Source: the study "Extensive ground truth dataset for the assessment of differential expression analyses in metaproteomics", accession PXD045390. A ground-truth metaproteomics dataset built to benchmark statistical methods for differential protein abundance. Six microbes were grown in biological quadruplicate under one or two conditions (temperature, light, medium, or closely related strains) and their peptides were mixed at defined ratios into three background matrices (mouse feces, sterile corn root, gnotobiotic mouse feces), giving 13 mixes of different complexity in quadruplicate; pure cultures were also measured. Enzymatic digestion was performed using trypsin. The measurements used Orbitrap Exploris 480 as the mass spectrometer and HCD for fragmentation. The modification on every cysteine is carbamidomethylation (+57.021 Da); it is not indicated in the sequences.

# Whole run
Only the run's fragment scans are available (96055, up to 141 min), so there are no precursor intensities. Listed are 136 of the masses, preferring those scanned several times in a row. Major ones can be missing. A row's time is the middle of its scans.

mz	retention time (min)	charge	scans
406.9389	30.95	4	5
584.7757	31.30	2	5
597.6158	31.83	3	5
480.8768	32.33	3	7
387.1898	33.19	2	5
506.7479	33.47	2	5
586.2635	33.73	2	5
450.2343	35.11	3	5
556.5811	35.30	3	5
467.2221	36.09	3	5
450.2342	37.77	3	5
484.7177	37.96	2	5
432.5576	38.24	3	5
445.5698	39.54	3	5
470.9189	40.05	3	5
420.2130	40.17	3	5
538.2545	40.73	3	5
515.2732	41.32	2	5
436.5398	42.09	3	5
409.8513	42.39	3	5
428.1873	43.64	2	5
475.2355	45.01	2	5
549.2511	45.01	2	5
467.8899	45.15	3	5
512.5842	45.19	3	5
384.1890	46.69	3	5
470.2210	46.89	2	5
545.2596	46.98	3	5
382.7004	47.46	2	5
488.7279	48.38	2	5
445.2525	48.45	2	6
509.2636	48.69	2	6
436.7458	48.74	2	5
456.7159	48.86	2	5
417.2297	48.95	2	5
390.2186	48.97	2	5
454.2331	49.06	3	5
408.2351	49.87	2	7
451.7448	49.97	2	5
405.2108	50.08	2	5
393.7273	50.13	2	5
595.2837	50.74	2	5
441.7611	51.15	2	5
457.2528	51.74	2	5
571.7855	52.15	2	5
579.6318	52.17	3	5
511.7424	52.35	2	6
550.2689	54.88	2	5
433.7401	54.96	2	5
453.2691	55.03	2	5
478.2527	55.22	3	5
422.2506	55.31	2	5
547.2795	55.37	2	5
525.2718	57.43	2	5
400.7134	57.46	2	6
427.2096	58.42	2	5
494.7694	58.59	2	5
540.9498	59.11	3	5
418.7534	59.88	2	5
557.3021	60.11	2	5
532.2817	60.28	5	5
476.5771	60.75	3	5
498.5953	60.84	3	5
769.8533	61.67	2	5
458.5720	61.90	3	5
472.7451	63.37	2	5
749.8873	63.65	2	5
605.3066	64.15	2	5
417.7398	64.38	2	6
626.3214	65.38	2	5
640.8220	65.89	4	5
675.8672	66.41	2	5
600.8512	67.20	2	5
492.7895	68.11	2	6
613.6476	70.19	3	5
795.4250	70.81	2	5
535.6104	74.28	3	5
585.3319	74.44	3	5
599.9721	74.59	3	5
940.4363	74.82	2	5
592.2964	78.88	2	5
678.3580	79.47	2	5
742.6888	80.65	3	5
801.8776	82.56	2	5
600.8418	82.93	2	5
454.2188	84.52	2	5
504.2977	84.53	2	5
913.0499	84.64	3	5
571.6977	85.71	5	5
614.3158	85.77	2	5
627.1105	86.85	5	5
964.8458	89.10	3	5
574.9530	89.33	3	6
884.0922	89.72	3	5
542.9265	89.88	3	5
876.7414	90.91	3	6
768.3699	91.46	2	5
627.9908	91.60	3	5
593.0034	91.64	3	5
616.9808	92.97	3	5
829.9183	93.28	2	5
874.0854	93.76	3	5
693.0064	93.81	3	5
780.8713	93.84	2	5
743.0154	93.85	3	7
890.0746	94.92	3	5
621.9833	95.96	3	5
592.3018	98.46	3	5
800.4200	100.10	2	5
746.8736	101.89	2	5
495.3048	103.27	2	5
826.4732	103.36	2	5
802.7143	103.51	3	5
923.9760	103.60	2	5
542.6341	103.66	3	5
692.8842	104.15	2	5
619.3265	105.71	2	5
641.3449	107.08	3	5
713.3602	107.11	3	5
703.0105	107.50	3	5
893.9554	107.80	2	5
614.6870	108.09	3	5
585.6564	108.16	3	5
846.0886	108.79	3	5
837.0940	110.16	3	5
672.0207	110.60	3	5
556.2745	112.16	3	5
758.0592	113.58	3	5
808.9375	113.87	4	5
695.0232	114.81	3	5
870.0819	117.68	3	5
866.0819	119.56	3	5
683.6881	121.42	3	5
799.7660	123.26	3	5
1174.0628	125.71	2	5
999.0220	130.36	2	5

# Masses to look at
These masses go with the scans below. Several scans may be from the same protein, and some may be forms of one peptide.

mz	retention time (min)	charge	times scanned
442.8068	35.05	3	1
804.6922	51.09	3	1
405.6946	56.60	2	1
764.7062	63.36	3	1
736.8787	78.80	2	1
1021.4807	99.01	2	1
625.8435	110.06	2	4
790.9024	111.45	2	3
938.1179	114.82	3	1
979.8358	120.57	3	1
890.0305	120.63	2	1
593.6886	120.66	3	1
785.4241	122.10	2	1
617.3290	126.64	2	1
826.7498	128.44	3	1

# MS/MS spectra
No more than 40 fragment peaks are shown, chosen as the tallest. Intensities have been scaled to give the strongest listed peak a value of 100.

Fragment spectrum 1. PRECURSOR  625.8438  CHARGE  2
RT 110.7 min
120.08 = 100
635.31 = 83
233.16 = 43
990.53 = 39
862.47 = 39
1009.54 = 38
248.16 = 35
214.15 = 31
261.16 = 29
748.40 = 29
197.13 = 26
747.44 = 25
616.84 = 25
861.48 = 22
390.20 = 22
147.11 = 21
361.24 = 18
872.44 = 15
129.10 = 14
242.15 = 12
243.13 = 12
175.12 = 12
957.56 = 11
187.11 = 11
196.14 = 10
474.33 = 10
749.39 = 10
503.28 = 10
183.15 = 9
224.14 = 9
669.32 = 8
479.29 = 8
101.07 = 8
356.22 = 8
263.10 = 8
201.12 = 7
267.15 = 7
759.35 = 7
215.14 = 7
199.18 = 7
Interpretation: QLFDCLLITK (0.99)
Source protein: Periplasmic erythritol binding protein (eryG, Q1M4Q9, Rhizobium johnstonii)
Assignments: Imm-F at 120.08, int(LF-CO) at 233.16, y7 at 862.47, y8 at 1009.54, y2 at 248.16, a2 at 214.15, int(LF) at 261.16, int(IT-H2O) at 197.13, y6 at 747.44, p-H2O++ at 616.84, y1 at 147.11, y3 at 361.24, b7-H2O at 872.44, y1-H2O at 129.10, b2 at 242.15, y4 at 474.33, b2-H2O at 224.14, a1 at 101.07, int(FD) at 263.10, b6-H2O at 759.35, int(IT) at 215.14

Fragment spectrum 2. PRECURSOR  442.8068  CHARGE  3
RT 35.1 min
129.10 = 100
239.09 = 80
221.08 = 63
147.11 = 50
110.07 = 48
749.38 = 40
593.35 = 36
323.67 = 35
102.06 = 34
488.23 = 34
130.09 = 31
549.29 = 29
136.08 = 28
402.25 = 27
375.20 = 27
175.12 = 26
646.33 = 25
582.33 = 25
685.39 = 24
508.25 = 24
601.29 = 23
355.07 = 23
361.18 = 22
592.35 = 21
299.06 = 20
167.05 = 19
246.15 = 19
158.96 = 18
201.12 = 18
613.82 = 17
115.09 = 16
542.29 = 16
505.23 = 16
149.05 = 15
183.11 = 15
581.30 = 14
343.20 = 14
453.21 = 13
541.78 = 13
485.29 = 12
Interpretation: none found

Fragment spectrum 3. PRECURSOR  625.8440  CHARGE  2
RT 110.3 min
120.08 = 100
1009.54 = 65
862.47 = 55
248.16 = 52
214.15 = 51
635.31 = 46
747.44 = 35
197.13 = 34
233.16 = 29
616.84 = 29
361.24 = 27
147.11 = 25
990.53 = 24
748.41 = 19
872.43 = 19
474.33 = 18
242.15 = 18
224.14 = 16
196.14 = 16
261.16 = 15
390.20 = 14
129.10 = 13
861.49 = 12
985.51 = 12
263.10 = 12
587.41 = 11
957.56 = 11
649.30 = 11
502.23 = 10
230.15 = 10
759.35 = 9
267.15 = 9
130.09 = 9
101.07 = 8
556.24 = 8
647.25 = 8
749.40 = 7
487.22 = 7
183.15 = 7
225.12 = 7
The same precursor as scan 1 and at about the same time. Recurring here: scan 1's b2, y1, y2, y3, y4, y6, y7 and y8.
Interpretation: QLFDCLLITK (0.99)
Source protein: Periplasmic erythritol binding protein (eryG, Q1M4Q9, Rhizobium johnstonii)
Assignments: Imm-F at 120.08, y8 at 1009.54, y7 at 862.47, y2 at 248.16, a2 at 214.15, y6 at 747.44, p-H2O++ at 616.84, y3 at 361.24, y1 at 147.11, b7-H2O at 872.43, y4 at 474.33, b2 at 242.15, b2-H2O at 224.14, y1-H2O at 129.10, b8-H2O at 985.51, int(FD) at 263.10, y5 at 587.41, int(DCLL) at 502.23, y2-H2O at 230.15, b6-H2O at 759.35, y1-NH3 at 130.09, a1 at 101.07, b5-NH3 at 647.25, b4-NH3 at 487.22, b2-NH3 at 225.12
Further peaks fit a co-eluting peptide: FLELLPYAER [z=2] - b2 at 261.16, b3 at 390.20, y5 at 635.31, y7 at 861.49, y8 at 990.53

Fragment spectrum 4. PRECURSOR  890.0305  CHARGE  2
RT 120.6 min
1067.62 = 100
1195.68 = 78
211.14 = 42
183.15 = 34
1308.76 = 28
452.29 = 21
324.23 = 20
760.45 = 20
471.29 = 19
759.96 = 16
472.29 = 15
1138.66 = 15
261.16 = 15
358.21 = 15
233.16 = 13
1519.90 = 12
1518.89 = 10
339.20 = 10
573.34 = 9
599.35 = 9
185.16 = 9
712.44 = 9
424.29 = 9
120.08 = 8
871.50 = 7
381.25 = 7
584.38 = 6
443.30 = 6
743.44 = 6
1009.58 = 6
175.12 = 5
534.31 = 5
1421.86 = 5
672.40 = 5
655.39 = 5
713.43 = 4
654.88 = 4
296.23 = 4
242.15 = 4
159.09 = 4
Interpretation: FLPIIGAPVQAVTPLSR (0.99)
Source protein: Lipoprotein (RL3467, Q1MDM2, Rhizobium johnstonii)
Assignments: y10 at 1067.62, y12 at 1195.68, int(LP) at 211.14, int(LP-CO) at 183.15, y13 at 1308.76, int(PIIGA) at 452.29, int(LPI) at 324.23, y15++ isotope at 760.45, b4 at 471.29, y15++ at 759.96, y4 at 472.29, y11 at 1138.66, b2 at 261.16, b3 at 358.21, a2 at 233.16, y15 isotope at 1519.90, y15 at 1518.89, int(IGAP) at 339.20, y5 at 573.34, b7 at 712.44, Imm-F at 120.08, y8 at 871.50, int(PIIG) at 381.25, b5 at 584.38, a4 at 443.30, y7 at 743.44, y1 at 175.12, y10++ at 534.31, y14 at 1421.86, y6 at 672.40, y13++ at 654.88, int(IGA) at 242.15

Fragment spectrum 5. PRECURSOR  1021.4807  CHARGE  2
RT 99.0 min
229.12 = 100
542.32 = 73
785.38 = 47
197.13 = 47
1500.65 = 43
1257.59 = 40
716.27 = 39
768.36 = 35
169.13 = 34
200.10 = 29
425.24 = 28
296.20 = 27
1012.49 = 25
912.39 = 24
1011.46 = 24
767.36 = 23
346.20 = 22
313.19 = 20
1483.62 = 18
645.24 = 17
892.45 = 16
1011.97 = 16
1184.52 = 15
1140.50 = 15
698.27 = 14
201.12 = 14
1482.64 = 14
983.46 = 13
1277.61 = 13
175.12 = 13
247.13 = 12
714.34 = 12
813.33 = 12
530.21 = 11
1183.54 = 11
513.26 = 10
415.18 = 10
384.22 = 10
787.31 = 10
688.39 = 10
Interpretation: AQIAENSAPTTDDDAPVVEV (0.90)
Source protein: DUF4145 domain-containing protein (RL2195, Q1MH79, Rhizobium johnstonii)
Assignments: y2-H2O at 229.12, y5 at 542.32, b8 at 785.38, int(PV) at 197.13, b15 at 1500.65, y12 at 1257.59, b8-NH3 at 768.36, int(PV-CO) at 169.13, b2 at 200.10, int(PVV) at 296.20, p-H2O++ at 1012.49, b8-H2O at 767.36, y3 at 346.20, b3 at 313.19, b15-NH3 at 1483.62, int(PTTDDD) at 645.24, b15-H2O at 1482.64, y2 at 247.13, b7 at 714.34, int(PTTDD) at 530.21, b5 at 513.26, int(PTTD) at 415.18, b4 at 384.22

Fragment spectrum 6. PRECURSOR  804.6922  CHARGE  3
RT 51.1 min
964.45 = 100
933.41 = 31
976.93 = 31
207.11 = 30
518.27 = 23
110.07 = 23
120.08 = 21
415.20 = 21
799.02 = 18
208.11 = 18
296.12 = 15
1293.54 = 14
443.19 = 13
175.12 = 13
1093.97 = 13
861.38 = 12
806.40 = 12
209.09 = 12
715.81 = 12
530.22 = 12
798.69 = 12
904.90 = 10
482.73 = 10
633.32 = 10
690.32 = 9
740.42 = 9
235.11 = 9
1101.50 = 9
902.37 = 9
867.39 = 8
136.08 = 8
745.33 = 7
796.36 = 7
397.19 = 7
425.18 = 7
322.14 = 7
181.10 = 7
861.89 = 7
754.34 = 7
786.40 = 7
Interpretation: QPSFSGSSQQGGYHPAYDQSQR (0.99)
Source protein: Lipoprotein (RL3467, Q1MDM2, Rhizobium johnstonii)
Assignments: y8 at 964.45, y17++ at 933.41, y18++ at 976.93, int(SF-CO) at 207.11, y4 at 518.27, Imm-H at 110.07, Imm-F at 120.08, p-NH3+++ at 799.02, b2-H2O at 208.11, b3-NH3 at 296.12, b13-H2O at 1293.54, b4-NH3 at 443.19, y1 at 175.12, y20++ at 1093.97, y15++ at 861.38, b2-NH3 at 209.09, b14-H2O++ at 715.81, b5-NH3 at 530.22, p-H2O+++ at 798.69, y16++ at 904.90, y8++ at 482.73, int(SF) at 235.11, y9 at 1101.50, y7 at 867.39, Imm-Y at 136.08, y13-NH3++ at 745.33, y6 at 796.36, int(SFS) at 322.14

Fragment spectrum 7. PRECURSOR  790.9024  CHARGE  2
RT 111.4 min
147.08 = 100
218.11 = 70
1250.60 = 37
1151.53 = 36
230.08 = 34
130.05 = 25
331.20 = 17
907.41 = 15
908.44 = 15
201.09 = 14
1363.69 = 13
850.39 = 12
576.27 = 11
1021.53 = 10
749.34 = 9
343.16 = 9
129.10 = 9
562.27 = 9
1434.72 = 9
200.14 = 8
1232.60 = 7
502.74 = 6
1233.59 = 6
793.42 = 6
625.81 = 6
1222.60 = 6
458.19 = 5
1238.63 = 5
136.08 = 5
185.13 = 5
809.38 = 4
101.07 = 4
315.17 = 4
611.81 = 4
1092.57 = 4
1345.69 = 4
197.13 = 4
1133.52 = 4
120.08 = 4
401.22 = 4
Interpretation: DNIDKYTGPFVLAQ (0.99)
Source protein: Periplasmic erythritol binding protein (eryG, Q1M4Q9, Rhizobium johnstonii)
Assignments: y1 at 147.08, y2 at 218.11, b11 at 1250.60, b10 at 1151.53, b2 at 230.08, y1-NH3 at 130.05, y3 at 331.20, b8 at 907.41, y2-NH3 at 201.09, b12 at 1363.69, b7 at 850.39, b10++ at 576.27, b6 at 749.34, b3 at 343.16, b13 at 1434.72, b11-H2O at 1232.60, b9++ at 502.74, b11-NH3 at 1233.59, b11++ at 625.81, a11 at 1222.60, b4 at 458.19, y11 at 1238.63, Imm-Y at 136.08, int(LA) at 185.13, Imm-Q at 101.07, a3 at 315.17, b10-H2O at 1133.52, Imm-F at 120.08, int(GPFV) at 401.22

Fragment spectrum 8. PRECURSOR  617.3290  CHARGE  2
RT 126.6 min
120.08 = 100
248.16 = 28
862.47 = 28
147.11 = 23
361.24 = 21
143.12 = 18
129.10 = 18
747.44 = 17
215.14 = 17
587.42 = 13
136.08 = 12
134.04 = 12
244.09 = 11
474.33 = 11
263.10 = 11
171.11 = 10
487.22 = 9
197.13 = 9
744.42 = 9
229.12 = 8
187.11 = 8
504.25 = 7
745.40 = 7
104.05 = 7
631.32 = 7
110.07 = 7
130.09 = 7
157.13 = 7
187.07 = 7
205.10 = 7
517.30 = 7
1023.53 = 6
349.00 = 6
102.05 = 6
Compared with scan 1, this peptide measures about 17.03 Da lighter. Recurring here: scan 1's y1, y2, y3, y4, y6 and y7.
Interpretation: (pyro)-QLFDCLLITK (0.99)
Source protein: Periplasmic erythritol binding protein (eryG, Q1M4Q9, Rhizobium johnstonii)
Assignments: Imm-F at 120.08, y2 at 248.16, y7 at 862.47, y1 at 147.11, y3 at 361.24, y1-H2O at 129.10, y6 at 747.44, int(IT) at 215.14, y5 at 587.42, y4 at 474.33, int(FD) at 263.10, b4 at 487.22, a2 at 197.13, y1-NH3 at 130.09

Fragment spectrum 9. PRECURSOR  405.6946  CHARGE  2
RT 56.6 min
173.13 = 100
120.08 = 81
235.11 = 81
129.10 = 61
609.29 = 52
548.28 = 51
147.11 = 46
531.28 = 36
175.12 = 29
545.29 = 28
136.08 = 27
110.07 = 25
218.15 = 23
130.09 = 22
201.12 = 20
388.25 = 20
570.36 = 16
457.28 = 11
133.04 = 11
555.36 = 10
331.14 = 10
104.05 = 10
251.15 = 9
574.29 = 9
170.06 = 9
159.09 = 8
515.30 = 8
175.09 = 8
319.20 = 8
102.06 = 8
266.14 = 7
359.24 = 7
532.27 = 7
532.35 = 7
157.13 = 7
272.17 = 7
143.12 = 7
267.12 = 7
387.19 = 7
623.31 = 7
Interpretation: DFCGIAK (0.80)
Source protein: DUF4145 domain-containing protein (RL2195, Q1MH79, Rhizobium johnstonii), if the peptide is right
Assignments: Imm-F at 120.08, a2 at 235.11, y1-H2O at 129.10, y5 at 548.28, y1 at 147.11, y2 at 218.15, y1-NH3 at 130.09, y2-NH3 at 201.12, y4 at 388.25, Imm-C(cam) at 133.04, int(CGI) at 331.14

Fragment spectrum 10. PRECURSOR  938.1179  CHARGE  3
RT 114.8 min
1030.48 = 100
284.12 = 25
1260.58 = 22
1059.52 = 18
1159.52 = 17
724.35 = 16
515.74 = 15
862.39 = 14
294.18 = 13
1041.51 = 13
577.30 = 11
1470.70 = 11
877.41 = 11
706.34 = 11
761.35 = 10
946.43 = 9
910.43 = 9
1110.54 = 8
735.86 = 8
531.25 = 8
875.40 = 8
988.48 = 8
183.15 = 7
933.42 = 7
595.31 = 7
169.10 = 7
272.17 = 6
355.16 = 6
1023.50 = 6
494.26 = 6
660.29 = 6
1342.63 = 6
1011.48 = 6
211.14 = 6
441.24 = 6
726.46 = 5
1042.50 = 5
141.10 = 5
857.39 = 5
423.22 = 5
Interpretation: LDLSTTEDLAPADPLTEPATTESGDRP (0.99)
Source protein: Uncharacterized protein (pRL80112, Q1M9A8, Rhizobium johnstonii)
Assignments: y10 at 1030.48, int(PAD) at 284.12, y12 at 1260.58, b10 at 1059.52, y11 at 1159.52, y10++ at 515.74, y8 at 862.39, b10-H2O at 1041.51, y14 at 1470.70, y17++ at 877.41, y7 at 761.35, y14++ at 735.86, y5 at 531.25, b8 at 875.40, b9 at 988.48, int(PL-CO) at 183.15, y9 at 933.42, int(PADPLT) at 595.31, int(AP) at 169.10, y2 at 272.17, int(APAD) at 355.16, int(PADPL) at 494.26, y6 at 660.29, b13 at 1342.63, int(PL) at 211.14, int(PLTE) at 441.24, int(AP-CO) at 141.10, b8-H2O at 857.39

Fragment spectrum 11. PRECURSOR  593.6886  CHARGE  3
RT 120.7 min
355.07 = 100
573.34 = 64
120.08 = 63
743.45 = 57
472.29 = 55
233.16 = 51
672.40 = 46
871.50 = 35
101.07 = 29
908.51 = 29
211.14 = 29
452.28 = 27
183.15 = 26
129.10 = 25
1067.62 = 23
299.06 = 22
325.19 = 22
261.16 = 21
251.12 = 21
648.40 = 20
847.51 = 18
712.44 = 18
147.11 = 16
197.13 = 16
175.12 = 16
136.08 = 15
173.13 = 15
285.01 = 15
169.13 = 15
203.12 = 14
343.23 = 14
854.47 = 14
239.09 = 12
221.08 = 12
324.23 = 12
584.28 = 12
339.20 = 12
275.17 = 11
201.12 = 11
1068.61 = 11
The same neutral mass as scan 4, in a different charge state and at about the same time. Recurring here: that scan's b7, y1, y4, y5, y6, y7, y8 and y10.
Interpretation: FLPIIGAPVQAVTPLSR (0.99)
Source protein: Lipoprotein (RL3467, Q1MDM2, Rhizobium johnstonii)
Assignments: y5 at 573.34, Imm-F at 120.08, y7 at 743.45, y4 at 472.29, a2 at 233.16, y6 at 672.40, y8 at 871.50, Imm-Q at 101.07, int(LP) at 211.14, int(LP-CO) at 183.15, y10 at 1067.62, int(PVQ) at 325.19, b2 at 261.16, b7 at 712.44, int(PV) at 197.13, y1 at 175.12, int(VT-CO) at 173.13, int(PV-CO) at 169.13, y8-NH3 at 854.47, int(LPI) at 324.23, int(IGAP) at 339.20, int(VT) at 201.12

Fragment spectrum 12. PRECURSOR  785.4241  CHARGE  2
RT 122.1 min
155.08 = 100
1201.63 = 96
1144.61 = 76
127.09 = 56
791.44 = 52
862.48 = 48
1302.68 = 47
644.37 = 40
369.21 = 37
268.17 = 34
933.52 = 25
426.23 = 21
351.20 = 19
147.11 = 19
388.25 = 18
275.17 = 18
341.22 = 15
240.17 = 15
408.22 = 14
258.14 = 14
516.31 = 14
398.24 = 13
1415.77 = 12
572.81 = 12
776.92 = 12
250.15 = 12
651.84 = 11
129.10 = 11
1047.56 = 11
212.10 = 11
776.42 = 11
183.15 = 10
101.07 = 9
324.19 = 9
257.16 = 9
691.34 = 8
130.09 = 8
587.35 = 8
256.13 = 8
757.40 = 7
Interpretation: unassigned

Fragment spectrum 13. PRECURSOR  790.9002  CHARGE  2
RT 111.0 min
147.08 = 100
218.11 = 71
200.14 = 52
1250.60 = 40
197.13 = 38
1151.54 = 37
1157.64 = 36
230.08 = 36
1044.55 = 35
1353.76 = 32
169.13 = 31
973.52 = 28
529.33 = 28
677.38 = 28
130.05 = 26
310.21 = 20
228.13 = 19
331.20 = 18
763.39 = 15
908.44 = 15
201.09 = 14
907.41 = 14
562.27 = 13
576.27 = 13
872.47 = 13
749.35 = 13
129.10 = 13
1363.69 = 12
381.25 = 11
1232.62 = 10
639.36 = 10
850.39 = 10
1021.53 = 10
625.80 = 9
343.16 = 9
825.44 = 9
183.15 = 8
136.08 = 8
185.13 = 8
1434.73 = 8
The same precursor as scan 7 and at about the same time. The peaks in common include scan 7's b10++, b11, b11++, b12, b13, y1, y2 and y3.
Interpretation: DNIDKYTGPFVLAQ (0.99)
Source protein: Periplasmic erythritol binding protein (eryG, Q1M4Q9, Rhizobium johnstonii)
Assignments: y1 at 147.08, y2 at 218.11, b11 at 1250.60, b10 at 1151.54, b2 at 230.08, y1-NH3 at 130.05, y3 at 331.20, y2-NH3 at 201.09, b8 at 907.41, b10++ at 576.27, b6 at 749.35, b12 at 1363.69, b7 at 850.39, b11++ at 625.80, b3 at 343.16, Imm-Y at 136.08, int(LA) at 185.13, b13 at 1434.73
Further peaks fit a co-eluting peptide: NIPVLATDIDPIATK [z=2] - b2 at 228.13, y5 at 529.33, y8 at 872.47, y9 at 973.52, y10 at 1044.55, y11 at 1157.64, y13 at 1353.76

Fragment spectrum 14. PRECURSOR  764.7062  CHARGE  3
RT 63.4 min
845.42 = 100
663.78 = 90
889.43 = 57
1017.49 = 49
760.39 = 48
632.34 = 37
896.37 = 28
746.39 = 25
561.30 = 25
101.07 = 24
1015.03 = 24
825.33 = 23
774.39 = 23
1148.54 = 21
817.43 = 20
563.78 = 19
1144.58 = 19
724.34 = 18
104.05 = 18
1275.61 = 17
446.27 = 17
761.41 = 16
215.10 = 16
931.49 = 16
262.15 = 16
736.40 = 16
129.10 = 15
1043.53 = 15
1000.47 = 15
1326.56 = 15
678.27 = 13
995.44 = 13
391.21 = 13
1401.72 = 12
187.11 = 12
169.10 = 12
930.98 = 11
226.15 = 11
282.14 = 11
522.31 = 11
Interpretation: AYRPGTGAAPTTMQEQADALSR (0.99)
Source protein: Lipoprotein (RL3467, Q1MDM2, Rhizobium johnstonii)
Assignments: b9 at 845.42, y8 at 889.43, y9 at 1017.49, y7 at 760.39, y6 at 632.34, y5 at 561.30, Imm-Q at 101.07, b8 at 774.39, y10 at 1148.54, a9 at 817.43, b12-H2O++ at 563.78, b12 at 1144.58, y13++ at 724.34, Imm-M at 104.05, b13 at 1275.61, y4 at 446.27, y2 at 262.15, b11 at 1043.53, y9-NH3 at 1000.47, b3 at 391.21, int(AP) at 169.10
Further peaks fit a co-eluting peptide: TTPSM(ox)VAFSDDGER [z=2] - y6 at 678.27, y7 at 825.33, y8 at 896.37, y9 at 995.44, y12 at 1326.56

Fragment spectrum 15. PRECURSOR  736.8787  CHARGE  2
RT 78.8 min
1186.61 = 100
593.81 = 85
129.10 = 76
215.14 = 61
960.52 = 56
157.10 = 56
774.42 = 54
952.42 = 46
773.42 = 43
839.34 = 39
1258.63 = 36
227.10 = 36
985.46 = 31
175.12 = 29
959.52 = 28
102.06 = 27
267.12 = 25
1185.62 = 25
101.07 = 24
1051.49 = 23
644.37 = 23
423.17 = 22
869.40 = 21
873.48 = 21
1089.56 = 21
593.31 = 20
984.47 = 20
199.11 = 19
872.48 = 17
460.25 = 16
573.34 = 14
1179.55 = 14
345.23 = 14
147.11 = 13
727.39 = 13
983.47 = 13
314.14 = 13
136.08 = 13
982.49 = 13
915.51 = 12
Interpretation: GVEPESVEAIDAVR via the M+2 peak (0.99)
Source protein: DUF4145 domain-containing protein (RL2195, Q1MH79, Rhizobium johnstonii)
Assignments: y11 isotope at 1186.61, y11++ isotope at 593.81, a2 at 129.10, y9 isotope at 960.52, b2 at 157.10, y7 isotope at 774.42, y7 at 773.42, y1 at 175.12, y9 at 959.52, Imm-E at 102.06, y11 at 1185.62, y6 at 644.37, y8 isotope at 873.48, y11++ at 593.31, y8 at 872.48, y4 at 460.25, y5 at 573.34, b12-H2O at 1179.55, y3 at 345.23, int(PES) at 314.14

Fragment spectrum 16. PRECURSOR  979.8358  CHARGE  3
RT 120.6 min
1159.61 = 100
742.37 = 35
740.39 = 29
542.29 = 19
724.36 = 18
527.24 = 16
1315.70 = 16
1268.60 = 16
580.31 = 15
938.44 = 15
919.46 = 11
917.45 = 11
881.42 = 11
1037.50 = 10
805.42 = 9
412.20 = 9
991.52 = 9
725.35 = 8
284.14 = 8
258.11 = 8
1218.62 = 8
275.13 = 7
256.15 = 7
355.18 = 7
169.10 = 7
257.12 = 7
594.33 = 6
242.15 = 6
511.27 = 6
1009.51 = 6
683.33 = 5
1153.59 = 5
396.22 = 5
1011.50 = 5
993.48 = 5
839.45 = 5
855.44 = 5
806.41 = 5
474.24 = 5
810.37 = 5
Interpretation: IQGQESVPTAAADPWAGVPASVMQQIASK (0.90)
Source protein: Lipoprotein (RL3467, Q1MDM2, Rhizobium johnstonii)
Assignments: y11 at 1159.61, b7 at 742.37, b7-H2O at 724.36, int(PTAAAD) at 527.24, y13 at 1315.70, b13 at 1268.60, y11++ at 580.31, y18-H2O++ at 919.46, y7 at 805.42, int(PWAG) at 412.20, y9 at 991.52, b7-NH3 at 725.35, int(PW) at 284.14, int(QE) at 258.11, int(PW-CO) at 256.15, int(PWA) at 355.18, int(PA) at 169.10, int(QQ) at 257.12, b2 at 242.15, int(PWAGV) at 511.27, b12 at 1153.59, b10 at 1011.50

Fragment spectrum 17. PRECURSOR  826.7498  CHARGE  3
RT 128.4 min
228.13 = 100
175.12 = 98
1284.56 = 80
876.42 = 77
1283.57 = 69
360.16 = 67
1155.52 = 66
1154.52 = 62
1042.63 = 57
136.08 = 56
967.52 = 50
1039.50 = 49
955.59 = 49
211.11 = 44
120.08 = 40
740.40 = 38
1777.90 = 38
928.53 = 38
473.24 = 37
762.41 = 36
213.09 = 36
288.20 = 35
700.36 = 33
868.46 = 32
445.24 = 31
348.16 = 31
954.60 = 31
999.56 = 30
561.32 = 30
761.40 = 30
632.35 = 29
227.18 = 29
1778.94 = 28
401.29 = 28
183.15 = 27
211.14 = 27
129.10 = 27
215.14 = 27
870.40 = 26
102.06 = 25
Interpretation: VQPDFIPAVLLEDYDEACLIR via the M+2 peak (0.99)
Source protein: DUF4145 domain-containing protein (RL2195, Q1MH79, Rhizobium johnstonii)
Assignments: b2 at 228.13, y1 at 175.12, y7 at 876.42, y10 at 1283.57, int(PDF) at 360.16, y9 isotope at 1155.52, y9 at 1154.52, Imm-Y at 136.08, b9 at 967.52, y8 at 1039.50, b2-NH3 at 211.11, Imm-F at 120.08, int(PDFI) at 473.24, y6 isotope at 762.41, int(PD) at 213.09, y2 at 288.20, b6 at 700.36, b8 at 868.46, y4 at 561.32, y6 at 761.40, y5 at 632.35, int(LL) at 227.18, y3 at 401.29, int(IP-CO) at 183.15, int(IP) at 211.14, Imm-E at 102.06

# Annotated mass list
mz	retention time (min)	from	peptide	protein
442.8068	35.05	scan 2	no label	-
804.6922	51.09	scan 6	QPSFSGSSQQGGYHPAYDQSQR	Lipoprotein (Q1MDM2)
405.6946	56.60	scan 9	DFCGIAK (uncertain)	DUF4145 domain-containing protein (Q1MH79), if the peptide is right
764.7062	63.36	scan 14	AYRPGTGAAPTTMQEQADALSR	Lipoprotein (Q1MDM2)
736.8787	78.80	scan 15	GVEPESVEAIDAVR via the M+2 peak	DUF4145 domain-containing protein (Q1MH79)
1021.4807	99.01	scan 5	AQIAENSAPTTDDDAPVVEV	DUF4145 domain-containing protein (Q1MH79)
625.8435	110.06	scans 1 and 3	QLFDCLLITK	eryG
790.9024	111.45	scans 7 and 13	DNIDKYTGPFVLAQ	eryG
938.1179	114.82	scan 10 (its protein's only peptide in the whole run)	LDLSTTEDLAPADPLTEPATTESGDRP	Uncharacterized protein (Q1M9A8) (rests on one peptide)
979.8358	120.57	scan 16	IQGQESVPTAAADPWAGVPASVMQQIASK	Lipoprotein (Q1MDM2)
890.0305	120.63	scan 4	FLPIIGAPVQAVTPLSR	Lipoprotein (Q1MDM2)
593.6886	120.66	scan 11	FLPIIGAPVQAVTPLSR	Lipoprotein (Q1MDM2)
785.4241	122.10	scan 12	no label	-
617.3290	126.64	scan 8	(pyro)-QLFDCLLITK	eryG
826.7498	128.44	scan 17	VQPDFIPAVLLEDYDEACLIR via the M+2 peak	DUF4145 domain-containing protein (Q1MH79)

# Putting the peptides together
- Scans 1, 3, 7, 8 and 13: 2 peptides of Periplasmic erythritol binding protein (eryG, Q1M4Q9, Rhizobium johnstonii). These scans cover residues 292-315 of its 315 residues.
- Scans 4, 6, 11, 14 and 16: 4 peptides of Lipoprotein (RL3467, Q1MDM2, Rhizobium johnstonii). These scans cover residues 57-100, 158-174 and 231-259 of its 273 residues.
- Scans 5, 15 and 17: 3 peptides of DUF4145 domain-containing protein (RL2195, Q1MH79, Rhizobium johnstonii). These scans cover residues 93-113, 162-175 and 243-262 of its 262 residues. Scan 9 may belong here too.